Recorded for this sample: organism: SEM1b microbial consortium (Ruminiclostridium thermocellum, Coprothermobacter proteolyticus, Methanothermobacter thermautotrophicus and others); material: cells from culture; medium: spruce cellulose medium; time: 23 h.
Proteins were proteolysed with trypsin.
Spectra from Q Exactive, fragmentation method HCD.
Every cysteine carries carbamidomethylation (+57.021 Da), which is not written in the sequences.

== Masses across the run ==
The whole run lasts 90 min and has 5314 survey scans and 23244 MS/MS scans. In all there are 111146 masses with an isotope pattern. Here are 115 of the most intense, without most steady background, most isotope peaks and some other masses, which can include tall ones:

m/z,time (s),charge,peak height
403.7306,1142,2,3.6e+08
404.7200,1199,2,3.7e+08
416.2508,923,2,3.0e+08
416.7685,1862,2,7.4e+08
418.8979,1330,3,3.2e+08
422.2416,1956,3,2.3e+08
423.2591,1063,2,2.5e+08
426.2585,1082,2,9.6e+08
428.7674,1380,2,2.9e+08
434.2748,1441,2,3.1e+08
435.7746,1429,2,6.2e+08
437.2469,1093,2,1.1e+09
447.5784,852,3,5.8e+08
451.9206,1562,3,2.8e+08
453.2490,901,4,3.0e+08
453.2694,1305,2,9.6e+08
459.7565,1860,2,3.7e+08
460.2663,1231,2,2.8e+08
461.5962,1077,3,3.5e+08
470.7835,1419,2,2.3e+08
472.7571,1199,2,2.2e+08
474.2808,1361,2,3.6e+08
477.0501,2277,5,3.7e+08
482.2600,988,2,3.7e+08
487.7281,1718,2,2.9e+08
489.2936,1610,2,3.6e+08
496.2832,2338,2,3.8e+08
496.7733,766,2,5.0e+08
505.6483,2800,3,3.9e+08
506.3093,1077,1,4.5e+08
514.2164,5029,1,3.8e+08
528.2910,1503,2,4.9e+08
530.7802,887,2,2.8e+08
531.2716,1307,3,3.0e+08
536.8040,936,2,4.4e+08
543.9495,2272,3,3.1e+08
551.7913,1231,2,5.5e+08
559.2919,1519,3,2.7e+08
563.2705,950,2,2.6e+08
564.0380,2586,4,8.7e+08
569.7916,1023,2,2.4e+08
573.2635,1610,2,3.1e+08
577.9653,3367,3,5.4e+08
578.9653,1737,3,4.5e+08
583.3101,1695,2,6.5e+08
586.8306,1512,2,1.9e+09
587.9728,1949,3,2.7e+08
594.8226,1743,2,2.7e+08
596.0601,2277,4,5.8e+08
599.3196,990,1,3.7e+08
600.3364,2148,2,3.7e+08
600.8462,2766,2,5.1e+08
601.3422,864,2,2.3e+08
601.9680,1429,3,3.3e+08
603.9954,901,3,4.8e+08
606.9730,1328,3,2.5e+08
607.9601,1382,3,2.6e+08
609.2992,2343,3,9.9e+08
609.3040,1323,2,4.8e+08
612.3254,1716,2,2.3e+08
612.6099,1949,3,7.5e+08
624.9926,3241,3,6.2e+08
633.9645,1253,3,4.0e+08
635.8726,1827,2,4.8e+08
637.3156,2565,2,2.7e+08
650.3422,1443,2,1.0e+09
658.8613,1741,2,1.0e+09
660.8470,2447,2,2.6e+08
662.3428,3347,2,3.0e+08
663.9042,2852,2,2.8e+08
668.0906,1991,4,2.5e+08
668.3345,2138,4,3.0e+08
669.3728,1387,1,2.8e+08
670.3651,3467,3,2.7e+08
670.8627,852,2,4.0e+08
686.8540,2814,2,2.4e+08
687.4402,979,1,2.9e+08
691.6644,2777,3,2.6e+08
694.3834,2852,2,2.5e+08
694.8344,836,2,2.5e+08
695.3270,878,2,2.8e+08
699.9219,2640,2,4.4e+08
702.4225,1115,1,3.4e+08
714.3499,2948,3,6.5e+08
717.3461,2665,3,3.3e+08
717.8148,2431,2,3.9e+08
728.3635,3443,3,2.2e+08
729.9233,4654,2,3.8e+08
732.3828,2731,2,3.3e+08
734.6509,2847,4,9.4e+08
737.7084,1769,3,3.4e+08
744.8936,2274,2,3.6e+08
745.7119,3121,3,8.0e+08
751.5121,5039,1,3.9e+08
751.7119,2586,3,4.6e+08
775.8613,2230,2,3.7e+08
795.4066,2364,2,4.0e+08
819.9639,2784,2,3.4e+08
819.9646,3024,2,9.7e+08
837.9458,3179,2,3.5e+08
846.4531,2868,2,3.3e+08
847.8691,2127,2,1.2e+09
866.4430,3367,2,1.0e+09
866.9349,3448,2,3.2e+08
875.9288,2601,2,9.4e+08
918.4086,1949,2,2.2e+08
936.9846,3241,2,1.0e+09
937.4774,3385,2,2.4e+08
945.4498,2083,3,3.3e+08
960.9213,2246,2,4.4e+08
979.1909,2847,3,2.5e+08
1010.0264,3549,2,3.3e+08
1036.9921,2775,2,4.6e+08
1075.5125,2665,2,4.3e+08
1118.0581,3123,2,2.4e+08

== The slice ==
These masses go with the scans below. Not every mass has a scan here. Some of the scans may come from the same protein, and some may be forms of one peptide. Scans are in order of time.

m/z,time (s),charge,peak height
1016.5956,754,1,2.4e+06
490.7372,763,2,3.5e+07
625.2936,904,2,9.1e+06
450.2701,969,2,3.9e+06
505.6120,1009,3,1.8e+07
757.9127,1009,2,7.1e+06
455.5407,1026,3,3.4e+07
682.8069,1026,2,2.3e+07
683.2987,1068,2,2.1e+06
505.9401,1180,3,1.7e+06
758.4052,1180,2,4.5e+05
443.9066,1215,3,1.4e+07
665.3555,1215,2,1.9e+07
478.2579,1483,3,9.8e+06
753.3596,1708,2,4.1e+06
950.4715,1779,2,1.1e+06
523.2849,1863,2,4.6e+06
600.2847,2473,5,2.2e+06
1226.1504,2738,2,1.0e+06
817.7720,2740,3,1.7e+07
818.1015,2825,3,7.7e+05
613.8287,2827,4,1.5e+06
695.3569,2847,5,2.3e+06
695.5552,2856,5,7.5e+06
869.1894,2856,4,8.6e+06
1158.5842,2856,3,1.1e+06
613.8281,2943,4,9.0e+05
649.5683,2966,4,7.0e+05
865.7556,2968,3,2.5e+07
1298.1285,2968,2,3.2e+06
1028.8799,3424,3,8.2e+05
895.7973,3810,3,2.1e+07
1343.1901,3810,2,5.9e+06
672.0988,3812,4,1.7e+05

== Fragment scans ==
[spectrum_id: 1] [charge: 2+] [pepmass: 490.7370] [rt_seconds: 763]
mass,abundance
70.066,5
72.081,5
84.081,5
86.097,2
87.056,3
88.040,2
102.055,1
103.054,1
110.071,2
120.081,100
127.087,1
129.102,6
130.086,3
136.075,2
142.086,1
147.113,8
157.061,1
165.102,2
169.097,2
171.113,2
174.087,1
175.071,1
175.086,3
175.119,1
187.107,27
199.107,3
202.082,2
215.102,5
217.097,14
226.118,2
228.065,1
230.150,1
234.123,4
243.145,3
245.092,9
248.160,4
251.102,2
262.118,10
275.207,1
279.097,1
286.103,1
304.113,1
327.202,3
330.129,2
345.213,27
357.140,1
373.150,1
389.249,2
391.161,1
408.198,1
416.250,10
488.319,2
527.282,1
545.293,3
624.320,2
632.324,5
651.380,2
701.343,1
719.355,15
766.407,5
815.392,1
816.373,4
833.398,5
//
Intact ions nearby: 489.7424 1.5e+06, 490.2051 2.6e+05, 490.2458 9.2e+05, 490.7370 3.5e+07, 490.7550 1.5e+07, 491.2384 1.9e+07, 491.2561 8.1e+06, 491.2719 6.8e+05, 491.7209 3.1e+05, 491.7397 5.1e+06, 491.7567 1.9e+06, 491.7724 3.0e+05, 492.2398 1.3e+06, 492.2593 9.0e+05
Ion assignments: immonium P at 70.066; immonium K-NH3 at 84.081; immonium N at 87.056; immonium E at 102.055; immonium F at 120.081; y1-H2O at 129.102; y1-NH3 at 130.086; y1 at 147.113; int. SS-H2O at 157.061; int. AP at 169.097; int. PT-CO at 171.113; int. NS-CO at 174.087; int. SS at 175.071; int. PT at 199.107; int. NS at 202.082; y2-H2O at 230.150; a2 at 234.123; b2-NH3 at 245.092; y2 at 248.160; b2 at 262.118; int. SSE-H2O at 286.103; int. SSE at 304.113; y3-H2O at 327.202; y3 at 345.213; y8-H2O 2+ at 408.198; y4 at 416.250; y5-H2O at 527.282; y5 at 545.293; y6 at 632.324; y7-H2O at 701.343; y7 at 719.355; y8-H2O at 815.392; y8-NH3 at 816.373; y8 at 833.398
Peptide: FNSSEAPTK
Match probability: 0.99
Close rivals: n/a
Probably mixed in: DVDYVNKK [z=2] - b2 at 215.102; y2 at 275.207; b3 at 330.129; y3 at 389.249; y4 at 488.319; y5 at 651.380; y6 at 766.407

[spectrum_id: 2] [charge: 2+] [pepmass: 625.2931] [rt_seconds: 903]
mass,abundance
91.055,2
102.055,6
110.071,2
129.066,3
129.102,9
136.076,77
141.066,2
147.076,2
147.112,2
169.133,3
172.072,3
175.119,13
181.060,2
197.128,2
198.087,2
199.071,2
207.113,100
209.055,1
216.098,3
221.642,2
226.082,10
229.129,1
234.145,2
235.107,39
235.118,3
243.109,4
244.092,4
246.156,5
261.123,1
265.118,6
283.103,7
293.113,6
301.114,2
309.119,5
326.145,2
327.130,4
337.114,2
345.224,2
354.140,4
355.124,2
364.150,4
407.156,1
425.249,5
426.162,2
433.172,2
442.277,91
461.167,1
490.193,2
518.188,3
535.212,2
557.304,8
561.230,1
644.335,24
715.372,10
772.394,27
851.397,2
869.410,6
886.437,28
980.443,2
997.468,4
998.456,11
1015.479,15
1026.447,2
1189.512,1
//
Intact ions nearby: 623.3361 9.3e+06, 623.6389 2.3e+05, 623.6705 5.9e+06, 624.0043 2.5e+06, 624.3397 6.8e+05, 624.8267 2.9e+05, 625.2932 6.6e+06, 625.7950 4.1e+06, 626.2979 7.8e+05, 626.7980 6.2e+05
Ion assignments: immonium E at 102.055; int. GA at 129.066; immonium Y at 136.076; int. PV-CO at 169.133; int. NG at 172.072; y1 at 175.119; int. PV at 197.128; int. GAS-H2O at 198.087; a2 at 207.113; int. GAS at 216.098; int. EN-H2O at 226.082; y2-NH3 at 229.129; b2 at 235.107; int. NGA at 243.109; int. EN at 244.092; y2 at 246.156; int. YE-CO at 265.118; int. ENG-H2O at 283.103; int. YE at 293.113; int. ENG at 301.114; y3 at 345.224; b3 at 364.150; int. YEN at 407.156; y4-NH3 at 425.249; y4 at 442.277; b4-NH3 at 461.167; b5-NH3 at 518.188; b5 at 535.212; y5 at 557.304; y6 at 644.335; y7 at 715.372; y8 at 772.394; y9-NH3 at 869.410; y9 at 886.437; y10-H2O at 997.468; y10-NH3 at 998.456; y10 at 1015.479
Peptide: AYENGASDPVAR
Match probability: 0.99
Close rivals: n/a

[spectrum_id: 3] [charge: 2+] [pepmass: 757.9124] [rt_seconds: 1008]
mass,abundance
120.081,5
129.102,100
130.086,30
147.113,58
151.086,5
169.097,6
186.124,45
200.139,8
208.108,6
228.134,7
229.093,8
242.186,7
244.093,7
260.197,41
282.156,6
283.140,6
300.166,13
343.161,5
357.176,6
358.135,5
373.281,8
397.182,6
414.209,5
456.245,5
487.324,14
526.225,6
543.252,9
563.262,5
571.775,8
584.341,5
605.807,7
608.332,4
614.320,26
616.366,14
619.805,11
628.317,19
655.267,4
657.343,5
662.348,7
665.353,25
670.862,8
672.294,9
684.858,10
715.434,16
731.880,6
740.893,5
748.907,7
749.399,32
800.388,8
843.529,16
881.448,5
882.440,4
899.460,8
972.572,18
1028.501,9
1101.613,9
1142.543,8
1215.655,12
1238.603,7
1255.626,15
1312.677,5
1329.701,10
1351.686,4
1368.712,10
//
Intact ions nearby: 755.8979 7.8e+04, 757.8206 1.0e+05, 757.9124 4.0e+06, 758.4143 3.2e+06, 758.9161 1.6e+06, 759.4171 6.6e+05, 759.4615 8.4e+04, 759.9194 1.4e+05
Ion assignments: y1-H2O at 129.102; y1-NH3 at 130.086; y1 at 147.113; b2-NH3 at 169.097; b2 at 186.124; int. NL-CO at 200.139; int. NL at 228.134; int. NN at 229.093; y2-H2O at 242.186; int. NE at 244.093; y2 at 260.197; b3-H2O at 282.156; b3-NH3 at 283.140; b3 at 300.166; int. VEN at 343.161; int. ENL at 357.176; int. NNE at 358.135; y3 at 373.281; b4-NH3 at 397.182; b4 at 414.209; int. VENL at 456.245; y4 at 487.324; b5-NH3 at 526.225; b5 at 543.252; b10-NH3 2+ at 563.262; b10 2+ at 571.775; y10 2+ at 608.332; y5 at 616.366; b11-NH3 2+ at 619.805; b11 2+ at 628.317; b6-NH3 at 655.267; y11 2+ at 665.353; b6 at 672.294; b12 2+ at 684.858; y6 at 715.434; precursor-H2O 2+ at 748.907; precursor-NH3 2+ at 749.399; b7 at 800.388; y7 at 843.529; b8-H2O at 881.448; b8 at 899.460; y8 at 972.572; b9 at 1028.501; y9 at 1101.613; b10 at 1142.543; y10 at 1215.655; b11-NH3 at 1238.603; b11 at 1255.626; y11-NH3 at 1312.677; y11 at 1329.701; b12-NH3 at 1351.686; b12 at 1368.712
Peptide: GKNNEEKVENLIK
Match probability: 0.99
Close rivals: n/a

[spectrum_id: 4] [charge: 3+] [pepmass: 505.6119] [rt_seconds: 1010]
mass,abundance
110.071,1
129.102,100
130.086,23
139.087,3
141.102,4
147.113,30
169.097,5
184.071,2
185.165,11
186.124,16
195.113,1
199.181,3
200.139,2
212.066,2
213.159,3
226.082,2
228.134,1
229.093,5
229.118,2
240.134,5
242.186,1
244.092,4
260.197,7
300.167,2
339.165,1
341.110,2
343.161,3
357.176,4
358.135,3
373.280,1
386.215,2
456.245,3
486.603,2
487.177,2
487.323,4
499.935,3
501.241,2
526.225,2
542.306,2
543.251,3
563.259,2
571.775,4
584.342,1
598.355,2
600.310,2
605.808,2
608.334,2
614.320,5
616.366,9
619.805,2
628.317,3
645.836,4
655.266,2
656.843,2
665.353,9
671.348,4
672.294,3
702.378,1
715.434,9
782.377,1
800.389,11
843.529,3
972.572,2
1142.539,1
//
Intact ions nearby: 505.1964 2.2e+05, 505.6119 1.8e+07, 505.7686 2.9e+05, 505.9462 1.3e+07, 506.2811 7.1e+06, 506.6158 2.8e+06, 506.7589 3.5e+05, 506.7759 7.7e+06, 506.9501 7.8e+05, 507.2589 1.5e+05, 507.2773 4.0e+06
Same neutral mass as scan 3, at another charge and at about the same time. Recurring here: scan 3's y3, y4, y5, y6, y7, y8, y10 2+ and y11 2+.
Ion assignments: y1-H2O at 129.102; y1-NH3 at 130.086; y1 at 147.113; b2-NH3 at 169.097; b2 at 186.124; int. NL-CO at 200.139; int. NE-H2O at 226.082; int. NL at 228.134; int. NN at 229.093; int. VE at 229.118; y2-H2O at 242.186; int. NE at 244.092; y2 at 260.197; b3 at 300.167; int. ENL-H2O at 339.165; int. VEN at 343.161; int. ENL at 357.176; int. NNE at 358.135; y3 at 373.280; int. VENL at 456.245; y12 3+ at 486.603; int. NNEE at 487.177; y4 at 487.323; precursor-NH3 3+ at 499.935; b5-NH3 at 526.225; y9-H2O 2+ at 542.306; b5 at 543.251; b10-NH3 2+ at 563.259; b10 2+ at 571.775; y5-H2O at 598.355; y10 2+ at 608.334; y5 at 616.366; b11-NH3 2+ at 619.805; b11 2+ at 628.317; b6-NH3 at 655.266; y11-NH3 2+ at 656.843; y11 2+ at 665.353; b6 at 672.294; y6 at 715.434; b7-H2O at 782.377; b7 at 800.389; y7 at 843.529; y8 at 972.572; b10 at 1142.539
Peptide: GKNNEEKVENLIK
Match probability: 0.99
Close rivals: n/a

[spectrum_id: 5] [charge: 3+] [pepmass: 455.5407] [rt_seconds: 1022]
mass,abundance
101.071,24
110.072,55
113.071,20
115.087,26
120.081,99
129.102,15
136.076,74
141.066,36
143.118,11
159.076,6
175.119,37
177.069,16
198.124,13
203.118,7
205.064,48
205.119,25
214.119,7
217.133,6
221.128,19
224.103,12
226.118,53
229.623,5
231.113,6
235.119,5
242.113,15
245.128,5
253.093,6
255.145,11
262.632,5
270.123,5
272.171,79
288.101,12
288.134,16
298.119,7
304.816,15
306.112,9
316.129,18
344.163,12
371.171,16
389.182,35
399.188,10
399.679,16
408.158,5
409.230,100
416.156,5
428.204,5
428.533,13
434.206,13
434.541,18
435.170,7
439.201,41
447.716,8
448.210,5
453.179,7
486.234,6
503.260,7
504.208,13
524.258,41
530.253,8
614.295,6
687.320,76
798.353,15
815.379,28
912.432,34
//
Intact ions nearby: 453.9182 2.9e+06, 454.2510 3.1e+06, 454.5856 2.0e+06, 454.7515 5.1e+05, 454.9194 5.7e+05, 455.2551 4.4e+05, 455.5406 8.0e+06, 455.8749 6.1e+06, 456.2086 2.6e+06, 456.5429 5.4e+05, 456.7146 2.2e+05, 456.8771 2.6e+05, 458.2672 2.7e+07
Ion assignments: immonium Q at 101.071; immonium H at 110.072; immonium F at 120.081; immonium Y at 136.076; b2-CH4SO at 141.066; int. GT at 159.076; y1 at 175.119; a2 at 177.069; int. PQ-CO at 198.124; b2 at 205.064; y3 2+ at 205.119; int. FP-CO at 217.133; int. PQ at 226.118; int. HP at 235.119; b3-CH4SO at 242.113; int. FP at 245.128; int. DH at 253.093; y2-NH3 at 255.145; y4 2+ at 262.632; y2 at 272.171; b3-H2O at 288.101; b3 at 306.112; y5 2+ at 344.163; b4-CH4SO at 389.182; y6-H2O 2+ at 399.188; y6-NH3 2+ at 399.679; y3 at 409.230; int. YDH at 416.156; precursor-CH4SO 3+ at 434.206; precursor-CH4SO 3+ iso1 at 434.541; b4-H2O at 435.170; y7-H2O 2+ at 447.716; y7-NH3 2+ at 448.210; b4 at 453.179; b5-CH4SO at 486.234; int. PQYD at 504.208; y4 at 524.258; y8 2+ at 530.253; b6-CH4SO at 614.295; y5 at 687.320; y6-NH3 at 798.353; y6 at 815.379; y7 at 912.432
Peptide: M[+15.9949]GTFPQYDHPR
Match probability: 0.99
Close rivals: n/a

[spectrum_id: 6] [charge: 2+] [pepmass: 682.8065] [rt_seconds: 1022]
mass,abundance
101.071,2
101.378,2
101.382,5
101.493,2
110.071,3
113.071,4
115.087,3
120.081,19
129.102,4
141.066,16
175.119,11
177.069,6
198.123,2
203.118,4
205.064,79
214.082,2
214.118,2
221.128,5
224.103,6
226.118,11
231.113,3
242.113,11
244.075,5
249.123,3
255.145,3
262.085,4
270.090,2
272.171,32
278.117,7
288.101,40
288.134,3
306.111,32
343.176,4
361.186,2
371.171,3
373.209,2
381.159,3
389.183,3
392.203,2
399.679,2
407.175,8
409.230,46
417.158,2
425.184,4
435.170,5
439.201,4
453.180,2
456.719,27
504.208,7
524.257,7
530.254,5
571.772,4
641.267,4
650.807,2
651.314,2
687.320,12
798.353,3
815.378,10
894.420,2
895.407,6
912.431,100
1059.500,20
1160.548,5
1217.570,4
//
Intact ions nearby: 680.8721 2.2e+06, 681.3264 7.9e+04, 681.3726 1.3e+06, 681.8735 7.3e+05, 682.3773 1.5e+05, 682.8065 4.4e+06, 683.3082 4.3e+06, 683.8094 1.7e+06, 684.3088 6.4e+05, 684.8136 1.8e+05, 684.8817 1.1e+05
The same neutral mass as scan 5, in a different charge state and at about the same time. The peaks in common include that scan's y1, y2, y3, y4, y5, y6, y7 and y8 2+.
Ion assignments: immonium Q at 101.071; immonium H at 110.071; immonium F at 120.081; b2-CH4SO at 141.066; y1 at 175.119; a2 at 177.069; int. PQ-CO at 198.123; b2 at 205.064; int. TF-CO at 221.128; int. PQ at 226.118; int. TF-H2O at 231.113; b3-CH4SO at 242.113; int. TF at 249.123; y2-NH3 at 255.145; y2 at 272.171; a3 at 278.117; b3-H2O at 288.101; b3 at 306.111; b4-CH4SO at 389.183; y3-NH3 at 392.203; y6-NH3 2+ at 399.679; y3 at 409.230; a4 at 425.184; b4-H2O at 435.170; b4 at 453.180; y7 2+ at 456.719; int. PQYD at 504.208; y4 at 524.257; y8 2+ at 530.254; y9-H2O 2+ at 571.772; int. PQYDH at 641.267; precursor-CH4SO 2+ at 650.807; precursor-CH4SO 2+ iso1 at 651.314; y5 at 687.320; y6-NH3 at 798.353; y6 at 815.378; y7-H2O at 894.420; y7-NH3 at 895.407; y7 at 912.431; y8 at 1059.500; y9 at 1160.548; y10 at 1217.570
Peptide: M[+15.9949]GTFPQYDHPR
Match probability: 0.99
Close rivals: n/a

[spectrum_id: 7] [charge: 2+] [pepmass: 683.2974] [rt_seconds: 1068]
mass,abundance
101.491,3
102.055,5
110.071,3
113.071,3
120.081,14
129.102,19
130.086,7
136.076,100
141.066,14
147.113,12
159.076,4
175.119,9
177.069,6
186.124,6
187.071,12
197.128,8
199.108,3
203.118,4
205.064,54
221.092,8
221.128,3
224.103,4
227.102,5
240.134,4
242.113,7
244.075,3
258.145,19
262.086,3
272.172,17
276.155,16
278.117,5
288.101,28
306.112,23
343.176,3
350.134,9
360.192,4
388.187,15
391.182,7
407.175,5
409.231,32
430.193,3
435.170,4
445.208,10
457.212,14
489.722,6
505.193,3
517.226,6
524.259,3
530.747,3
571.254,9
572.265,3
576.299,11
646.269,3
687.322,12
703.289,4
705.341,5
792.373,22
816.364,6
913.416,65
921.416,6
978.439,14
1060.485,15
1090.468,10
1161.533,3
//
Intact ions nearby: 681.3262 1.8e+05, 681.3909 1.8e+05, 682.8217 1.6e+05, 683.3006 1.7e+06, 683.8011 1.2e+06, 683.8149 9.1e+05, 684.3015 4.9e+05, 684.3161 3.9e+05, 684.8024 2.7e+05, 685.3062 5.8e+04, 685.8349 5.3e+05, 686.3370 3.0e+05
Against scan 5, this peptide measures about 0.98 Da heavier. Recurring here: scan 5's b2, b3, y1, y2, y3, y4 and y5. Shifted by that mass, divided by the ion's charge: that scan's y6 to 816.364, y7 to 913.416, y8 2+ to 530.747.
Ion assignments: immonium H at 110.071; immonium F at 120.081; immonium Y at 136.076; b2-CH4SO at 141.066; int. GT at 159.076; y1 at 175.119; a2 at 177.069; int. PQ[+0.9840]-CO at 199.108; b2 at 205.064; int. PQ[+0.9840] at 227.102; b3-CH4SO at 242.113; y2 at 272.172; a3 at 278.117; b3-H2O at 288.101; b3 at 306.112; y3 at 409.231; b4-H2O at 435.170; y7 2+ at 457.212; int. PQ[+0.9840]YD at 505.193; y4 at 524.259; y8 2+ at 530.747; y9-H2O 2+ at 572.265; y5 at 687.322; y6 at 816.364; y7 at 913.416; y8 at 1060.485; y9 at 1161.533
Peptide: M[+15.9949]GTFPQ[+0.9840]YDHPR
Match probability: 0.99
Close rivals: n/a

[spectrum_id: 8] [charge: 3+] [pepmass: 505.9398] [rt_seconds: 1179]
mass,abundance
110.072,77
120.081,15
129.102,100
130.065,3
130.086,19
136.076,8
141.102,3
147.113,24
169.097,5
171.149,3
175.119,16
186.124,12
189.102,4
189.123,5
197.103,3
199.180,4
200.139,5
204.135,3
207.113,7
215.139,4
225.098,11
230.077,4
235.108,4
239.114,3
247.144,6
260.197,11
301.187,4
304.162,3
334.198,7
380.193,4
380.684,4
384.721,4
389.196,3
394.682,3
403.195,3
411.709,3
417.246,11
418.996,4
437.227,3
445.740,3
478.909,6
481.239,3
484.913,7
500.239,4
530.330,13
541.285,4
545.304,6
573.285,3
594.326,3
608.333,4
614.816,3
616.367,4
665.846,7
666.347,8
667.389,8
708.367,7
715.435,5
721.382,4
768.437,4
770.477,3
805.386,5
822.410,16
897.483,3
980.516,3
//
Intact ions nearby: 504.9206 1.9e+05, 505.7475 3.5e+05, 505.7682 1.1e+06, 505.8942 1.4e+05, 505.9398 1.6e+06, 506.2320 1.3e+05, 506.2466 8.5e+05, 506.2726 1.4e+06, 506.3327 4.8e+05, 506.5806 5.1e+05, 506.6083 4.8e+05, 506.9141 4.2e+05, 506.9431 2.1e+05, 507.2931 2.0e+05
Relative to scan 4, the neutral mass is about 0.98 Da heavier. The peaks in common include scan 4's b2, y1, y2, y5, y6 and y10 2+. Moved by the same mass, divided by the ion's charge: scan 4's y11 2+ to 665.846.
Ion assignments: y1-H2O at 129.102; y1-NH3 at 130.086; y1 at 147.113; b2-NH3 at 169.097; b2 at 186.124; y2 at 260.197; y10 2+ at 608.333; y5 at 616.367; y11 2+ at 665.846; y11 2+ iso1 at 666.347; y6 at 715.435; y12-NH3 2+ at 721.382
Peptide: GKN[+0.9840]NEEKVENLIK
Match probability: 0.85
Close rivals: GKNN[+0.9840]EEKVENLIK, probability 0.10

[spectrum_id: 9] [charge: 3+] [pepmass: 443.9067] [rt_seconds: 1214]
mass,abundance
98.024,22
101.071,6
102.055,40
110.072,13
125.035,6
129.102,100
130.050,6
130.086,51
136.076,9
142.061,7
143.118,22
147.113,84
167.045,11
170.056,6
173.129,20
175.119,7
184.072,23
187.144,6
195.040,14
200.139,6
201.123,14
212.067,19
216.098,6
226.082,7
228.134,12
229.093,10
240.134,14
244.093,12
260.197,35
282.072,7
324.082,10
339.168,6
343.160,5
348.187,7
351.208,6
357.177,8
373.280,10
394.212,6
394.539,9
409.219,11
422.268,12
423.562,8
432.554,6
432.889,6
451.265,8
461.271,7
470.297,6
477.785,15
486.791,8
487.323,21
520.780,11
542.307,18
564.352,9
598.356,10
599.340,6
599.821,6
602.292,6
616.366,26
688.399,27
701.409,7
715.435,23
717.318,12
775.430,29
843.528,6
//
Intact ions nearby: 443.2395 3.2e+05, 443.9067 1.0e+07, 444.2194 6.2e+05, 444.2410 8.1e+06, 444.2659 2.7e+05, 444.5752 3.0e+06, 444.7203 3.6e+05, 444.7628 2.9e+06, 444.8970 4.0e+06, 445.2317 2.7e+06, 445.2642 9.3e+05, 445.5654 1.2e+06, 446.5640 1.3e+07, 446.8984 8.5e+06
Relative to scan 3, this peptide measures about 185.11 Da lighter. The peaks in common include that scan's y1, y2, y3, y4, y5, y6 and y7. Moved by the same mass: that scan's b4 to 229.093 (b2 here).
Ion assignments: immonium E at 102.055; y1-H2O at 129.102; y1-NH3 at 130.086; y1 at 147.113; y3 2+ at 187.144; b2-NH3 at 212.067; b2 at 229.093; y2 at 260.197; int. ENL-H2O at 339.168; int. VEN at 343.160; int. ENL at 357.177; y3 at 373.280; y7 2+ at 422.268; y4-NH3 at 470.297; y8-H2O 2+ at 477.785; y8 2+ at 486.791; y4 at 487.323; y9-H2O 2+ at 542.307; y5-H2O at 598.356; y5-NH3 at 599.340; y10-NH3 2+ at 599.821; y5 at 616.366; y6 at 715.435; y7 at 843.528
Peptide: NNEEKVENLIK
Match probability: 0.99
Close rivals: n/a

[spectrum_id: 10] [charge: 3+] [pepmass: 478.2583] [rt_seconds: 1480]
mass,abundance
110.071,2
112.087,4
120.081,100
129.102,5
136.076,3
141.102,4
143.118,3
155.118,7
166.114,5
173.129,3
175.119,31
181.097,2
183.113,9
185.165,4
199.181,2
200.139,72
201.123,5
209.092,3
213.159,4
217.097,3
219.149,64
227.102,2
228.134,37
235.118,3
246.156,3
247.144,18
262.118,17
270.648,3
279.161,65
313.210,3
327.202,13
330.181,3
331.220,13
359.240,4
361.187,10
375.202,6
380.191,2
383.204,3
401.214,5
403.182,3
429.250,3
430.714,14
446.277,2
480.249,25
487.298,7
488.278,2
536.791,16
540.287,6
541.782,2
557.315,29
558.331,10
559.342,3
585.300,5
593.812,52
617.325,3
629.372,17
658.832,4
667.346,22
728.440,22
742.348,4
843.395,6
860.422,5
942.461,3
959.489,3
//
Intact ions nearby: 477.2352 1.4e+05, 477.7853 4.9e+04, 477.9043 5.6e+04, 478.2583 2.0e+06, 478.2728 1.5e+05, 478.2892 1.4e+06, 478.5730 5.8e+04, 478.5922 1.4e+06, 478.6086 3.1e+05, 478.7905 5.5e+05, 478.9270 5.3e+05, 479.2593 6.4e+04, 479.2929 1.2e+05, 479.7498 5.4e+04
Ion assignments: no ion series assigned
Peptide: not identified

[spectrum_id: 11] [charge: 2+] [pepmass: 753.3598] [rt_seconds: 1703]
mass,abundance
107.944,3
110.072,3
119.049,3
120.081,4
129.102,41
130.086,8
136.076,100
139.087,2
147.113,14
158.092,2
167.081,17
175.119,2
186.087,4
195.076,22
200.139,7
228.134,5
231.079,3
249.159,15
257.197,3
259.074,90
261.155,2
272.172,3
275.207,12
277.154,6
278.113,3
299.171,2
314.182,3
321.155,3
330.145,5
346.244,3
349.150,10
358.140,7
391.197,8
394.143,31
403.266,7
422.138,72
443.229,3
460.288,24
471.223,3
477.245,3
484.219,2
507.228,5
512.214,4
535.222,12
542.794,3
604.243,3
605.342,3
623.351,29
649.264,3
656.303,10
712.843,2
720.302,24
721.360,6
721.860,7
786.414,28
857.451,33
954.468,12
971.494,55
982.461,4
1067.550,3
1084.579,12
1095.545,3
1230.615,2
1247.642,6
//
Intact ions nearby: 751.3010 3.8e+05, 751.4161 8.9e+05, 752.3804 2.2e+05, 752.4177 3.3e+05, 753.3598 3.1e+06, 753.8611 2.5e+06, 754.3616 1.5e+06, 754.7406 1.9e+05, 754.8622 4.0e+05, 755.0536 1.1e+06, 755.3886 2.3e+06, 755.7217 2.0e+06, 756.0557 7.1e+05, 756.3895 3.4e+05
Ion assignments: y1-H2O at 129.102; y1-NH3 at 130.086; immonium Y at 136.076; y1 at 147.113; int. NA-CO at 158.092; int. NA at 186.087; b2-CH4SO at 195.076; int. AK at 200.139; int. LN at 228.134; a2 at 231.079; int. YL-CO at 249.159; y2-H2O at 257.197; b2 at 259.074; y2 at 275.207; int. YL at 277.154; int. YGG at 278.113; int. LNA at 299.171; int. GGAK at 314.182; y3 at 346.244; int. NAY at 349.150; b3-CH4SO at 358.140; int. YLN at 391.197; a3 at 394.143; y4 at 403.266; b3 at 422.138; y5 at 460.288; b4-CH4SO at 471.223; a4 at 507.228; int. NAYY at 512.214; b4 at 535.222; y10 2+ at 542.794; y6 at 623.351; b5 at 649.264; b6-CH4SO at 656.303; b6 at 720.302; precursor-CH4SO 2+ at 721.360; precursor-CH4SO 2+ iso1 at 721.860; y7 at 786.414; y8 at 857.451; y9-NH3 at 954.468; y9 at 971.494; y10-NH3 at 1067.550; y10 at 1084.579; y11-NH3 at 1230.615; y11 at 1247.642
Peptide: [-17.0265]-QM[+15.9949]YLNAYYGGAKK
Match probability: 0.99
Close rivals: n/a

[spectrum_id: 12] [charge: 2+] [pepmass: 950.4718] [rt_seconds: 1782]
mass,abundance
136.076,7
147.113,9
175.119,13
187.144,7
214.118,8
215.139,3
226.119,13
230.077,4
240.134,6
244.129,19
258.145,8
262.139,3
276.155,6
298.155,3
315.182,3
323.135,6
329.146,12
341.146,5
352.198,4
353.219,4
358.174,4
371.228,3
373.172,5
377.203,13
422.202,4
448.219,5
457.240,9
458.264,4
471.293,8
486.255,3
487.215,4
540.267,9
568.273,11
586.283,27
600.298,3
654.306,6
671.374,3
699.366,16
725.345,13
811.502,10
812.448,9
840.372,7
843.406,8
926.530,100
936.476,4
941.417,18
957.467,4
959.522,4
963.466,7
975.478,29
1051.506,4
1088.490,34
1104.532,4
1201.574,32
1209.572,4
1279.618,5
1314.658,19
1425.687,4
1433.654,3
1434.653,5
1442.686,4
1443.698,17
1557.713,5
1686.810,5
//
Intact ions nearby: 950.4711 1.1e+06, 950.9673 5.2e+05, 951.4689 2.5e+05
Ion assignments: immonium Y at 136.076; y1 at 175.119; a2 at 187.144; b2 at 215.139; b4 at 458.264; y13 2+ at 843.406; y7 at 936.476; y8 at 1051.506; y10 at 1279.618; y11 at 1442.686; y12 at 1557.713
Peptide: TIKDYDIDEKEFLDR
Match probability: 0.90
Close rivals: n/a

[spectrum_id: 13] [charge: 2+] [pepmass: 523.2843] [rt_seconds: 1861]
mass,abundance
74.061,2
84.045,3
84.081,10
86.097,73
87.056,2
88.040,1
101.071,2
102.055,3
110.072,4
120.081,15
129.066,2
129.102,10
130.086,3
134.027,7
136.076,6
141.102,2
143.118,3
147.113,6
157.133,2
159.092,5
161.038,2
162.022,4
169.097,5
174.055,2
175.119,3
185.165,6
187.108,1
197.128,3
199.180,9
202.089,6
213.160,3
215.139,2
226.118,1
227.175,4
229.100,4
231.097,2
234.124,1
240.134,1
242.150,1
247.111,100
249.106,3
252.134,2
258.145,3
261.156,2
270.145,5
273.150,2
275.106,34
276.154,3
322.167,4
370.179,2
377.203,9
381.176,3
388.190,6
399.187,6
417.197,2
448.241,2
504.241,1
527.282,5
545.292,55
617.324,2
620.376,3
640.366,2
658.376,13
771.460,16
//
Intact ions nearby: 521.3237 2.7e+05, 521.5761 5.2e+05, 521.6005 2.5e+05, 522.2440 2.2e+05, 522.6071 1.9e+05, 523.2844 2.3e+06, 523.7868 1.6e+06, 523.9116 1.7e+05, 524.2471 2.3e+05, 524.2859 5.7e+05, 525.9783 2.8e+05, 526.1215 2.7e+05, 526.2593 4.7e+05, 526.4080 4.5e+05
Ion assignments: no ion series assigned
Peptide: unassigned

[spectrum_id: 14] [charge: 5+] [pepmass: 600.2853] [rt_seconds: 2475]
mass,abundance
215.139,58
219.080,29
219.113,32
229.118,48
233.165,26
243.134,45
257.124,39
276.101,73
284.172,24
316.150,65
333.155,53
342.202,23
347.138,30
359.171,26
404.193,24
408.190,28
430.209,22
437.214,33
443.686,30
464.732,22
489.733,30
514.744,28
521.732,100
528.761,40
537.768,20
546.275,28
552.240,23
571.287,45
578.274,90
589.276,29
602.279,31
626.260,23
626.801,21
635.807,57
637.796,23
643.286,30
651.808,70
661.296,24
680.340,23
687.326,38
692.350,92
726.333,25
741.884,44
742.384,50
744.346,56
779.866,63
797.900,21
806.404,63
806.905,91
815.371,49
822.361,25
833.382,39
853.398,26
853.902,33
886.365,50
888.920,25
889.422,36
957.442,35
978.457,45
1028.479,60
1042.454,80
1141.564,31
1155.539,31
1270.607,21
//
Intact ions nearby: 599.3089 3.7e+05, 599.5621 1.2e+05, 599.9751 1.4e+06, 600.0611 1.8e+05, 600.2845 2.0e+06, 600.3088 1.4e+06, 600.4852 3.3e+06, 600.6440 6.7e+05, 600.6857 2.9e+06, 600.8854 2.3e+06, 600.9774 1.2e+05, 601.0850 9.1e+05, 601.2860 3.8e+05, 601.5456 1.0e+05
Ion assignments: int. ANA at 257.124; y2 at 284.172; int. FAN at 333.155; int. AFAN at 404.193; int. LGVC at 430.209; y7 2+ at 443.686; y9-CH4SO 2+ at 489.733; y9 2+ at 521.732; y10-CH4SO 2+ at 546.275; y10 2+ at 578.274; y5 at 589.276; b12-H2O 2+ at 602.279; b13-H2O 2+ at 637.796; y11 2+ at 651.808; y12 2+ at 687.326; y6 at 726.333; y13 2+ at 744.346; y14 2+ at 779.866; y15 2+ at 853.398; y15 2+ iso1 at 853.902; y7 at 886.365; y16 2+ at 888.920; y16 2+ iso1 at 889.422; y9-CH4SO at 978.457; y9 at 1042.454; y10 at 1155.539
Peptide: EKM[+31.9898]ANAATIAGMAFANAFLGVCHSM[+15.9949]AHK
Match probability: 0.15
Close rivals: EKMANAATIAGM[+31.9898]AFANAFLGVCHSM[+15.9949]AHK, probability 0.15

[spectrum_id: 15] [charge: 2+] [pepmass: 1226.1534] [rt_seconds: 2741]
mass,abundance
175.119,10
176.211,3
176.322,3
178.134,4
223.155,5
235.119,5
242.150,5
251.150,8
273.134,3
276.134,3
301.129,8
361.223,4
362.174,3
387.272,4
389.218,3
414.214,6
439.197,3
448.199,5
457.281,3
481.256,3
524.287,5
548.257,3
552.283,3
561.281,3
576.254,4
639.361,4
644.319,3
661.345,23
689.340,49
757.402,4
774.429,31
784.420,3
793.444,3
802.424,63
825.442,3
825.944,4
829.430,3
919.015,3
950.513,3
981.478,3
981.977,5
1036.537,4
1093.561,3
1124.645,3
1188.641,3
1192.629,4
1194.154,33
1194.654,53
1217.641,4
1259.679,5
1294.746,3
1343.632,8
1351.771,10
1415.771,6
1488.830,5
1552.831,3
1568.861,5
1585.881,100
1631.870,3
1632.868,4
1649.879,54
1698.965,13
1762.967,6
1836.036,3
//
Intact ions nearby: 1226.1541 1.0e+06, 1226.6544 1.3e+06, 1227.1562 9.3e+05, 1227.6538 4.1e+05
Ion assignments: y1 at 175.119; b3 at 242.150; int. GAF at 276.134; a4 at 361.223; y3 at 387.272; b4 at 389.218; int. YHL at 414.214; int. GAFY at 439.197; int. FYH at 448.199; a5 at 524.287; b5 at 552.283; int. FYHL at 561.281; a6 at 661.345; b6 at 689.340; a7 at 774.429; b7-H2O at 784.420; y15-CH4SO 2+ at 793.444; b7 at 802.424; y15 2+ at 825.442; y15 2+ iso1 at 825.944; y17 2+ at 950.513; b9 at 1036.537; b10 at 1093.561; y10-CH4SO at 1124.645; y10 at 1188.641; b11 at 1192.629; precursor-CH4SO 2+ at 1194.154; precursor-CH4SO 2+ iso1 at 1194.654; precursor-NH3 2+ at 1217.641; y11 at 1259.679; y12-CH4SO at 1294.746; y13-CH4SO at 1351.771; y13 at 1415.771; y14-CH4SO at 1488.830; y14 at 1552.831; y15-CH4SO at 1585.881; y15-H2O at 1631.870; y15-NH3 at 1632.868; y15 at 1649.879; y16-CH4SO at 1698.965; y16 at 1762.967; y17-CH4SO at 1836.036
Peptide: LGAFYHLPHGVANALM[+15.9949]INEVIR
Match probability: 0.99
Close rivals: n/a

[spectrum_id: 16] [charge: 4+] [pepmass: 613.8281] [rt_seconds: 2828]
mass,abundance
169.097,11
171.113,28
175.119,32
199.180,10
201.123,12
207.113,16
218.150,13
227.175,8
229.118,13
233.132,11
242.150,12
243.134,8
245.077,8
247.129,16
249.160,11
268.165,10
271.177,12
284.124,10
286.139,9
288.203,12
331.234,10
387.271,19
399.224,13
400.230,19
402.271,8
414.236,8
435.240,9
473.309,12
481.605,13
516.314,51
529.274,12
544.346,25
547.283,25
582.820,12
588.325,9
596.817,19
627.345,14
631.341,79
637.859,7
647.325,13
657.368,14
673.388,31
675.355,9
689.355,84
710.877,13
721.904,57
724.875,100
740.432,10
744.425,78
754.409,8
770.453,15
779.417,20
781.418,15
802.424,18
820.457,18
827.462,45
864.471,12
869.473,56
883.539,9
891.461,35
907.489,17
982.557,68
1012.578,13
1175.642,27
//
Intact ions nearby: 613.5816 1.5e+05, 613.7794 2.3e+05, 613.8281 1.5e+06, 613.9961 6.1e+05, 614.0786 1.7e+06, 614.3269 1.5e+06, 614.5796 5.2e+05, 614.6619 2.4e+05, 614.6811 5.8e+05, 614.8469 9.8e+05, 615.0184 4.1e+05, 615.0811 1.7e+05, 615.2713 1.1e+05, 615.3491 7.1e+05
Against scan 15, the neutral mass is about 0.99 Da heavier. Recurring here: that scan's b3, b7, y1 and y3.
Ion assignments: b2 at 171.113; y1 at 175.119; int. IN[+0.9840]-CO at 201.123; int. IN[+0.9840] at 229.118; b3 at 242.150; int. N[+0.9840]E at 245.077; y2-NH3 at 271.177; y2 at 288.203; y3 at 387.271; y4 at 516.314; b10 2+ at 547.283; b11 2+ at 596.817; y5 at 631.341; b13 2+ at 689.355; b14 2+ at 724.875; y6 at 744.425; b15 2+ at 781.418; b7 at 802.424; y7-CH4SO at 827.462; y7 at 891.461
Peptide: LGAFYHLPHGVANALM[+15.9949]IN[+0.9840]EVIR
Match probability: 0.99
Close rivals: n/a

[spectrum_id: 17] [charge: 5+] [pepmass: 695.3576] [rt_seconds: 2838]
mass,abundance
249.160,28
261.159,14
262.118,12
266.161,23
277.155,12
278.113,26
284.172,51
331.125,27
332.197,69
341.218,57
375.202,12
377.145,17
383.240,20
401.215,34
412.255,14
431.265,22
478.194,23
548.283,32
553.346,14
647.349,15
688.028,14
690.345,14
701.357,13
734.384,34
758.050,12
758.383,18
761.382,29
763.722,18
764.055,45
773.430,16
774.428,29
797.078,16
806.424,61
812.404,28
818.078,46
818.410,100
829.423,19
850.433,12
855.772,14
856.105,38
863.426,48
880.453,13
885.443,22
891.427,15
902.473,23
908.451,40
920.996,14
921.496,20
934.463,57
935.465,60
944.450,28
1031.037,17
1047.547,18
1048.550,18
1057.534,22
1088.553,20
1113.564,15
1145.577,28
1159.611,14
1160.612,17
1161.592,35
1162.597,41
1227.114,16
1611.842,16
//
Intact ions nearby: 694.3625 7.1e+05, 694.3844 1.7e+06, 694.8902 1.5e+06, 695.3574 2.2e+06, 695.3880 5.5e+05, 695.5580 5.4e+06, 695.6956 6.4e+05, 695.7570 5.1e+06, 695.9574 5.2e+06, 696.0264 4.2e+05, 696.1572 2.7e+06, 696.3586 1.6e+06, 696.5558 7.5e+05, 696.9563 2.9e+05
Ion assignments: y2-H2O at 266.161; y2 at 284.172; int. TDN at 331.125; b3 at 332.197; int. NFL at 375.202; int. DNF at 377.145; y3 at 383.240; b4 at 431.265; int. TDNF at 478.194; y5 at 553.346; y12 2+ at 701.357; b7 at 761.382; y20 3+ at 763.722; y20 3+ iso1 at 764.055; y14-CH4SO 2+ at 774.428; y14 2+ at 806.424; y7-NH3 at 812.404; y21 3+ at 818.078; y21 3+ iso1 at 818.410; y7 at 829.423; y22 3+ at 855.772; y22 3+ iso1 at 856.105; a8 at 880.453; b8-NH3 at 891.427; b8 at 908.451; y16 2+ at 920.996; y16 2+ iso1 at 921.496; y8 at 944.450; y18 2+ at 1031.037; y9 at 1057.534; y14 at 1611.842
Peptide: AFIVTDNFLYNNGYTKPITDKLDEM[+15.9949]GIVHK
Match probability: 0.99
Close rivals: n/a

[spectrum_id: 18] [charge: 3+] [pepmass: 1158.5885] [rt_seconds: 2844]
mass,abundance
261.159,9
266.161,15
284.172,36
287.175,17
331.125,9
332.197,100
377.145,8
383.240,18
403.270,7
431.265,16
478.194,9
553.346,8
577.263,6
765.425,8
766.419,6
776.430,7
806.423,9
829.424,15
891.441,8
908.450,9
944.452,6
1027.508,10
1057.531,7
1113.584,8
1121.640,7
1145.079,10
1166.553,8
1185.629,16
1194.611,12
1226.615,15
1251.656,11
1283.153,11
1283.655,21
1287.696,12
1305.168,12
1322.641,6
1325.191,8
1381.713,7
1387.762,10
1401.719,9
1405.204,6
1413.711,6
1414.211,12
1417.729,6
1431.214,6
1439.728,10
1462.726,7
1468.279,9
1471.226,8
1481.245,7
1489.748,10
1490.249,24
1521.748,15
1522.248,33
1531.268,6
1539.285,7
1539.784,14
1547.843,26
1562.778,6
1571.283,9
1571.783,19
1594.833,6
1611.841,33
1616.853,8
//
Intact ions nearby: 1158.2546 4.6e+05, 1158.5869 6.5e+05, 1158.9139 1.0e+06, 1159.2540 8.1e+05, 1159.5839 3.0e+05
Ion assignments: int. FI at 261.159; y2-H2O at 266.161; y2 at 284.172; int. TDN at 331.125; b3 at 332.197; int. DNF at 377.145; y3 at 383.240; a4 at 403.270; b4 at 431.265; int. TDNF at 478.194; y5 at 553.346; y7-CH4SO at 765.425; y14 2+ at 806.423; y7 at 829.424; b8 at 908.450; y8 at 944.452; y9 at 1057.531; y20 2+ at 1145.079; y10 at 1185.629; y21-CH4SO 2+ at 1194.611; y21 2+ at 1226.615; y22 2+ at 1283.153; y22 2+ iso1 at 1283.655; y24-CH4SO 2+ at 1381.713; y24-NH3 2+ at 1405.204; y24 2+ at 1413.711; y24 2+ iso1 at 1414.211; y25 2+ at 1471.226; y26-CH4SO 2+ at 1489.748; y26-CH4SO 2+ iso1 at 1490.249; y26 2+ at 1521.748; y26 2+ iso1 at 1522.248; y27-CH4SO 2+ at 1539.285; y27-CH4SO 2+ iso1 at 1539.784; y14-CH4SO at 1547.843; y27-NH3 2+ at 1562.778; y27 2+ at 1571.283; y27 2+ iso1 at 1571.783; y14 at 1611.841
Peptide: AFIVTDNFLYNNGYTKPITDKLDEM[+15.9949]GIVHK picked at isotope +1
Match probability: 0.99
Close rivals: n/a

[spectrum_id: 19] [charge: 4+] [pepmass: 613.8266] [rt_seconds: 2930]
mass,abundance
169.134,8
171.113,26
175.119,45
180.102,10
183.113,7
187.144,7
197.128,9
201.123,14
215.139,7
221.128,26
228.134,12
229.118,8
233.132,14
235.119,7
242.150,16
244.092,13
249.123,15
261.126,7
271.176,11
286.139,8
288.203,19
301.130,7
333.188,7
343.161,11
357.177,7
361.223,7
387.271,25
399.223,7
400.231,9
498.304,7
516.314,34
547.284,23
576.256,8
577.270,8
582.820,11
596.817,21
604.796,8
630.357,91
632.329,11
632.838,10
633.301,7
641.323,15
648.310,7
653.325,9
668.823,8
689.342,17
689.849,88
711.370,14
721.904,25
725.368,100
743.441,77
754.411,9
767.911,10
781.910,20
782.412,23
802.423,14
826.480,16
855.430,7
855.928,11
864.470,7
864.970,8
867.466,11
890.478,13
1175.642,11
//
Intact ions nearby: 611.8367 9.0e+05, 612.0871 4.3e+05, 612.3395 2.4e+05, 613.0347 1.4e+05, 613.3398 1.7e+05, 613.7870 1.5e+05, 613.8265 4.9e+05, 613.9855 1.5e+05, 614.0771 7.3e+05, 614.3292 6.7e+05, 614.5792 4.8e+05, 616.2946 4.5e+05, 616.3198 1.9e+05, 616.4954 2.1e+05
Same precursor as scan 16, but 2 min later. A modification may sit on another residue here, which would move the fragments between the two sites. Recurring here: scan 16's b3, b7, b10 2+, b11 2+, y1, y2, y3 and y4.
Ion assignments: b2 at 171.113; y1 at 175.119; int. EV-CO at 201.123; int. IN at 228.134; int. EV at 229.118; int. LM[+15.9949]-CO at 233.132; int. PH at 235.119; b3 at 242.150; int. NE at 244.092; int. LM[+15.9949] at 261.126; y2-NH3 at 271.176; int. VAN[+0.9840] at 286.139; y2 at 288.203; int. YH at 301.130; int. NEV at 343.161; int. INE at 357.177; y3 at 387.271; y4-H2O at 498.304; y4 at 516.314; b10 2+ at 547.284; int. PHGVAN[+0.9840] at 577.270; b11 2+ at 596.817; y5 at 630.357; b6 at 689.342; b13 2+ at 689.849; b14 2+ at 725.368; y6 at 743.441; b15 2+ at 781.910; b15 2+ iso1 at 782.412; b7 at 802.423; y7-CH4SO at 826.480; b16 2+ at 855.430; b16 2+ iso1 at 855.928; y7 at 890.478
Peptide: LGAFYHLPHGVAN[+0.9840]ALM[+15.9949]INEVIR
Match probability: 0.98
Close rivals: n/a

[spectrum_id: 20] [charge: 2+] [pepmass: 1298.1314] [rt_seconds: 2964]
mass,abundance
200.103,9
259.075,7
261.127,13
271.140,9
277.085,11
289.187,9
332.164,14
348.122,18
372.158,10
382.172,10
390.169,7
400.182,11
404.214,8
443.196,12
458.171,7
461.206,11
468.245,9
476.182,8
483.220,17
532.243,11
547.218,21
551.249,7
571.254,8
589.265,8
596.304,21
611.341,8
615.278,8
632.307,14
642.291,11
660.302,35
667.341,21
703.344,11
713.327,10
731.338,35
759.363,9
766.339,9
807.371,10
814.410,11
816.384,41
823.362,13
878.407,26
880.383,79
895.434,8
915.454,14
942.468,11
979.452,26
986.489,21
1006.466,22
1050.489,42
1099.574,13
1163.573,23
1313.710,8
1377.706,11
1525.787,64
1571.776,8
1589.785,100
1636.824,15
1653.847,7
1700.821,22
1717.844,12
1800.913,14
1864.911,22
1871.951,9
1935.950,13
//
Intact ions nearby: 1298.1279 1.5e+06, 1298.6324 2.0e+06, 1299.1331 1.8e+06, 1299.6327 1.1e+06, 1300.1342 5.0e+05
Ion assignments: b3 at 200.103; int. EM[+15.9949]-H2O at 259.075; int. M[+15.9949]L at 261.127; b4 at 271.140; int. EM[+15.9949] at 277.085; y3 at 289.187; int. M[+15.9949]LA at 332.164; int. AEM[+15.9949] at 348.122; int. EM[+15.9949]L-H2O at 372.158; b5-H2O at 382.172; int. EM[+15.9949]L at 390.169; b5 at 400.182; y4 at 404.214; int. AEM[+15.9949]L at 461.206; b6-CH4SO at 483.220; b6 at 547.218; y5 at 551.249; b7-CH4SO at 596.304; int. PDTIIA at 611.341; a7 at 632.307; b7-H2O at 642.291; b7 at 660.302; b8-CH4SO at 667.341; a8 at 703.344; b8-H2O at 713.327; b8 at 731.338; y9-CH4SO at 759.363; y8 at 766.339; b9-CH4SO at 814.410; y10-CH4SO at 816.384; y9 at 823.362; b9 at 878.407; y10 at 880.383; y11-CH4SO at 915.454; b10-CH4SO at 942.468; y11 at 979.452; y12-CH4SO at 986.489; b10 at 1006.466; y12 at 1050.489; y13-CH4SO at 1099.574; y13 at 1163.573; y15-CH4SO at 1313.710; y15 at 1377.706; y17-CH4SO at 1525.787; y17-H2O at 1571.776; y17 at 1589.785; y18-CH4SO at 1653.847; y18-NH3 at 1700.821; y18 at 1717.844; y19-CH4SO at 1800.913; y19 at 1864.911; y20-CH4SO at 1871.951; y20 at 1935.950
Peptide: AGAAEM[+15.9949]LAFQPDTIIAVGGGSAM[+15.9949]DAAK
Match probability: 0.99
Close rivals: n/a

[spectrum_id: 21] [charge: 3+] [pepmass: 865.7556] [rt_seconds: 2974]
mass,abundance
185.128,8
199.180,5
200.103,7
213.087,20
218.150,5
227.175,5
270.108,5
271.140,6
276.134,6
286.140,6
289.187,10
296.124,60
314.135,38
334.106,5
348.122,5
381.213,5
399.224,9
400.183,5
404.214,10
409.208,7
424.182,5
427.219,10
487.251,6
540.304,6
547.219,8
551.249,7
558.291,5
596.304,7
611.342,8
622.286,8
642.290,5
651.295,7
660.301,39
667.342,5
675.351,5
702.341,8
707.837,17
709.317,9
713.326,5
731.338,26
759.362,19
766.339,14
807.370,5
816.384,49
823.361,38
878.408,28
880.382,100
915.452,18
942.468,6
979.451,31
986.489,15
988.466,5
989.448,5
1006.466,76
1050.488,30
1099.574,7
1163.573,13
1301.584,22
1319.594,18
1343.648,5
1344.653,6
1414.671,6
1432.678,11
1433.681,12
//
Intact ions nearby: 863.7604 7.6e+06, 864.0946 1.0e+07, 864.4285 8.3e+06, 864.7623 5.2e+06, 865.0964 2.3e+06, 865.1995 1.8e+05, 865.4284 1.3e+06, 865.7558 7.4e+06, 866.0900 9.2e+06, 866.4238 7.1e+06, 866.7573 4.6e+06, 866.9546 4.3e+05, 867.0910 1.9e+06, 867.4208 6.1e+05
The same neutral mass as scan 20, at another charge and at about the same time. Shared peaks include scan 20's y4, y5, y8, y9, y10, y11, y12 and y13.
Ion assignments: int. LA at 185.128; int. II-CO at 199.180; b3 at 200.103; int. PD at 213.087; y2 at 218.150; int. II at 227.175; b4 at 271.140; int. FQ at 276.134; y3 at 289.187; int. PDT-H2O at 296.124; int. PDT at 314.135; int. AM[+15.9949]D at 334.106; int. AEM[+15.9949] at 348.122; b5 at 400.183; y4 at 404.214; int. PDTI at 427.219; y5-CH4SO at 487.251; int. PDTII at 540.304; b6 at 547.219; y5 at 551.249; y6-CH4SO at 558.291; b7-CH4SO at 596.304; int. PDTIIA at 611.342; y6 at 622.286; b7-H2O at 642.290; b7 at 660.301; b8-CH4SO at 667.342; y8-CH4SO at 702.341; y7 at 709.317; b8-H2O at 713.326; b8 at 731.338; y9-CH4SO at 759.362; y8 at 766.339; y10-CH4SO at 816.384; y9 at 823.361; b9 at 878.408; y10 at 880.382; y11-CH4SO at 915.452; b10-CH4SO at 942.468; y11 at 979.451; y12-CH4SO at 986.489; b10-NH3 at 989.448; b10 at 1006.466; y12 at 1050.488; y13-CH4SO at 1099.574; y13 at 1163.573; b13-H2O at 1301.584; b13 at 1319.594; b14-H2O at 1414.671; b14 at 1432.678; b14 iso1 at 1433.681
Peptide: AGAAEM[+15.9949]LAFQPDTIIAVGGGSAM[+15.9949]DAAK
Match probability: 0.99
Close rivals: n/a

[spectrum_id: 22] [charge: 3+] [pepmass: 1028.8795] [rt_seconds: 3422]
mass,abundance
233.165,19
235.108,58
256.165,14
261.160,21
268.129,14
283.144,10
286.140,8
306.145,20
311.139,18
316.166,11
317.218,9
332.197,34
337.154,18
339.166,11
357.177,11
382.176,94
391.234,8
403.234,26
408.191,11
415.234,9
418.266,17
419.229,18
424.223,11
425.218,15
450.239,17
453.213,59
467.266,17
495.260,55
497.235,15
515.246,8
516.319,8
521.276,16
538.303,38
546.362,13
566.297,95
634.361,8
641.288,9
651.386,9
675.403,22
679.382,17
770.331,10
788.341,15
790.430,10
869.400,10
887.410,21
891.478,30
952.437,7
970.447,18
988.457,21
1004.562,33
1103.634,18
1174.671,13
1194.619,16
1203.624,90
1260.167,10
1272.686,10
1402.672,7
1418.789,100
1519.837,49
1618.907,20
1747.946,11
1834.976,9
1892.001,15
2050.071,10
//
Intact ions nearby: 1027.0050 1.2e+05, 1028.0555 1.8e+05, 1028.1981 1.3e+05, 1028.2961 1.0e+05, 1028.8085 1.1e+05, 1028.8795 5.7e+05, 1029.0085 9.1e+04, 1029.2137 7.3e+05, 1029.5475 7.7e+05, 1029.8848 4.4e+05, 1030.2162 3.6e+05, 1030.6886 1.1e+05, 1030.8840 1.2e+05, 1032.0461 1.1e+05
Ion assignments: int. FI-CO at 233.165; b2 at 235.108; int. FI at 261.160; int. PTS-H2O at 268.129; int. YF-CO at 283.144; int. PTS at 286.140; int. YF at 311.139; int. PFA at 316.166; y3 at 317.218; int. FIA at 332.197; int. PTSA at 357.177; b3 at 382.176; int. PFAV at 415.234; y4 at 418.266; int. YFI at 424.223; a4 at 467.266; b4 at 495.260; int. PTSAGT at 515.246; a5 at 538.303; y5 at 546.362; b5 at 566.297; a6 at 651.386; y6 at 675.403; b6 at 679.382; y7 at 790.430; y8 at 891.478; y9 at 1004.562; y10 at 1103.634; y11 at 1174.671; y24-H2O 2+ at 1194.619; y24 2+ at 1203.624; y25 2+ at 1260.167; y13 at 1418.789; y14 at 1519.837; y15 at 1618.907; y16 at 1747.946; y17 at 1834.976; y18 at 1892.001; y20 at 2050.071
Peptide: AYFIAIPTSAGTGSEVTPFAVITDEKTGIK
Match probability: 0.99
Close rivals: n/a

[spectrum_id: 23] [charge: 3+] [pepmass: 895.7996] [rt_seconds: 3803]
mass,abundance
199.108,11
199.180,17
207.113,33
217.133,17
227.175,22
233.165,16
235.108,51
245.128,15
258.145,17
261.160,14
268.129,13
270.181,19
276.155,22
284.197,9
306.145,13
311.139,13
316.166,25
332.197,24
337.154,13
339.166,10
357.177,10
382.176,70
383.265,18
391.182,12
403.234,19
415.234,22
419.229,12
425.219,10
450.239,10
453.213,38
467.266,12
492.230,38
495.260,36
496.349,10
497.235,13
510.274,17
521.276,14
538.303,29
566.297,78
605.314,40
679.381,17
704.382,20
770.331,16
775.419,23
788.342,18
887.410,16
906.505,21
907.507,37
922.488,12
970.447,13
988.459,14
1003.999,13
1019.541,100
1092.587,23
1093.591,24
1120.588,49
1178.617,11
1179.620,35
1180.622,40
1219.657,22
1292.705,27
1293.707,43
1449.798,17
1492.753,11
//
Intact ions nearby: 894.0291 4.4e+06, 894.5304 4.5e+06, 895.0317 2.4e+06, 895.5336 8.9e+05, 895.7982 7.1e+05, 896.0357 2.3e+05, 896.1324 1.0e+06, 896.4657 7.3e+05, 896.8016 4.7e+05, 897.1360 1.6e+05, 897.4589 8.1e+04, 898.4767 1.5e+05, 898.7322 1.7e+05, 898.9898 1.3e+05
Against scan 22, this peptide measures about 399.24 Da lighter. The peaks in common include that scan's b2, b3, b4, b5 and b6. Shifted by that mass: that scan's y6 to 276.155 (y2 here), y7 to 391.182 (y3 here), y8 to 492.230 (y4 here), y9 to 605.314 (y5 here), y10 to 704.382 (y6 here).
Ion assignments: int. PT at 199.108; a2 at 207.113; int. PF-CO at 217.133; int. FI-CO at 233.165; b2 at 235.108; int. PF at 245.128; y2-H2O at 258.145; int. FI at 261.160; y2 at 276.155; int. AVI at 284.197; int. YF at 311.139; int. PFA at 316.166; int. FIA at 332.197; int. PTSA at 357.177; b3 at 382.176; y3 at 391.182; int. PFAV at 415.234; a4 at 467.266; y4 at 492.230; b4 at 495.260; y9 2+ at 510.274; a5 at 538.303; b5 at 566.297; y5 at 605.314; b6 at 679.381; y6 at 704.382; y7 at 775.419; y8 at 922.488; y20 2+ at 1003.999; y9 at 1019.541; y10 at 1120.588; y11 at 1219.657; y14 at 1492.753
Peptide: AYFIAIPTSAGTGSEVTPFAVITDEK
Match probability: 0.99
Close rivals: n/a

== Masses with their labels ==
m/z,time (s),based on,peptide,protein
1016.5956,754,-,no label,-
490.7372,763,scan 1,FNSSEAPTK,Aldehyde-alcohol dehydrogenase (A3DCI2)
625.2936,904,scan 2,AYENGASDPVAR,Aldehyde-alcohol dehydrogenase (A3DCI2)
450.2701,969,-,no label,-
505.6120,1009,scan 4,GKNNEEKVENLIK,Aldehyde-alcohol dehydrogenase (A3DCI2)
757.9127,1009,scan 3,GKNNEEKVENLIK,Aldehyde-alcohol dehydrogenase (A3DCI2)
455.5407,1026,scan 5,M[+15.9949]GTFPQYDHPR,Aldehyde-alcohol dehydrogenase (A3DCI2)
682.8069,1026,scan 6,M[+15.9949]GTFPQYDHPR,Aldehyde-alcohol dehydrogenase (A3DCI2)
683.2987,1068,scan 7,M[+15.9949]GTFPQ[+0.9840]YDHPR,Aldehyde-alcohol dehydrogenase (A3DCI2)
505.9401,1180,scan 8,GKN[+0.9840]NEEKVENLIK (site uncertain),Aldehyde-alcohol dehydrogenase (A3DCI2)
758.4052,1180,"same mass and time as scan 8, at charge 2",GKN[+0.9840]NEEKVENLIK (site uncertain),Aldehyde-alcohol dehydrogenase (A3DCI2)
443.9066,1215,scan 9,NNEEKVENLIK,Aldehyde-alcohol dehydrogenase (A3DCI2)
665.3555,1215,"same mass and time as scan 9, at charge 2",NNEEKVENLIK,Aldehyde-alcohol dehydrogenase (A3DCI2)
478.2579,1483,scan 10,no label,-
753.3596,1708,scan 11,[-17.0265]-QM[+15.9949]YLNAYYGGAKK,Aldehyde-alcohol dehydrogenase (A3DCI2)
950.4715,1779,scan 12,TIKDYDIDEKEFLDR,Aldehyde-alcohol dehydrogenase (A3DCI2)
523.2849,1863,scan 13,no label,-
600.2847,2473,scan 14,EKM[+31.9898]ANAATIAGMAFANAFLGVCHSM[+15.9949]AHK (only a guess),"Aldehyde-alcohol dehydrogenase (A3DCI2), if the peptide is right"
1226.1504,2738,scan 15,LGAFYHLPHGVANALM[+15.9949]INEVIR,Aldehyde-alcohol dehydrogenase (A3DCI2)
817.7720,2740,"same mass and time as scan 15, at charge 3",LGAFYHLPHGVANALM[+15.9949]INEVIR,Aldehyde-alcohol dehydrogenase (A3DCI2)
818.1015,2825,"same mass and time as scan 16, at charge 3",LGAFYHLPHGVANALM[+15.9949]IN[+0.9840]EVIR,Aldehyde-alcohol dehydrogenase (A3DCI2)
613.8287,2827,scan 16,LGAFYHLPHGVANALM[+15.9949]IN[+0.9840]EVIR,Aldehyde-alcohol dehydrogenase (A3DCI2)
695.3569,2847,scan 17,AFIVTDNFLYNNGYTKPITDKLDEM[+15.9949]GIVHK,Aldehyde-alcohol dehydrogenase (A3DCI2)
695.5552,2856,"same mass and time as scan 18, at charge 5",AFIVTDNFLYNNGYTKPITDKLDEM[+15.9949]GIVHK picked at isotope +1,Aldehyde-alcohol dehydrogenase (A3DCI2)
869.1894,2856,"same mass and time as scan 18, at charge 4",AFIVTDNFLYNNGYTKPITDKLDEM[+15.9949]GIVHK picked at isotope +1,Aldehyde-alcohol dehydrogenase (A3DCI2)
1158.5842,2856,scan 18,AFIVTDNFLYNNGYTKPITDKLDEM[+15.9949]GIVHK picked at isotope +1,Aldehyde-alcohol dehydrogenase (A3DCI2)
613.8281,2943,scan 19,LGAFYHLPHGVAN[+0.9840]ALM[+15.9949]INEVIR,Aldehyde-alcohol dehydrogenase (A3DCI2)
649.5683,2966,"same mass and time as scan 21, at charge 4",AGAAEM[+15.9949]LAFQPDTIIAVGGGSAM[+15.9949]DAAK,Aldehyde-alcohol dehydrogenase (A3DCI2)
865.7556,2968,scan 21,AGAAEM[+15.9949]LAFQPDTIIAVGGGSAM[+15.9949]DAAK,Aldehyde-alcohol dehydrogenase (A3DCI2)
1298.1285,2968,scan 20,AGAAEM[+15.9949]LAFQPDTIIAVGGGSAM[+15.9949]DAAK,Aldehyde-alcohol dehydrogenase (A3DCI2)
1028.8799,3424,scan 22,AYFIAIPTSAGTGSEVTPFAVITDEKTGIK,Aldehyde-alcohol dehydrogenase (A3DCI2)
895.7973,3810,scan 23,AYFIAIPTSAGTGSEVTPFAVITDEK,Aldehyde-alcohol dehydrogenase (A3DCI2)
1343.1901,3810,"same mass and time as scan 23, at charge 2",AYFIAIPTSAGTGSEVTPFAVITDEK,Aldehyde-alcohol dehydrogenase (A3DCI2)
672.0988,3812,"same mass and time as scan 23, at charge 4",AYFIAIPTSAGTGSEVTPFAVITDEK,Aldehyde-alcohol dehydrogenase (A3DCI2)

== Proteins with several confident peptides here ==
- Scans 1, 2, 3, 4, 5, 6, 7, 8, 9, 11, 12, 15, 16, 17, 18, 19, 20, 21, 22 and 23: 12 peptides of Aldehyde-alcohol dehydrogenase (Cthe_0423, A3DCI2, Acetivibrio thermocellus). These scans cover residues 489-518, 534-560, 597-626, 696-707, 736-777, 793-805, 819-833 and 861-873 of its 873 residues. Scan 14 may belong here too.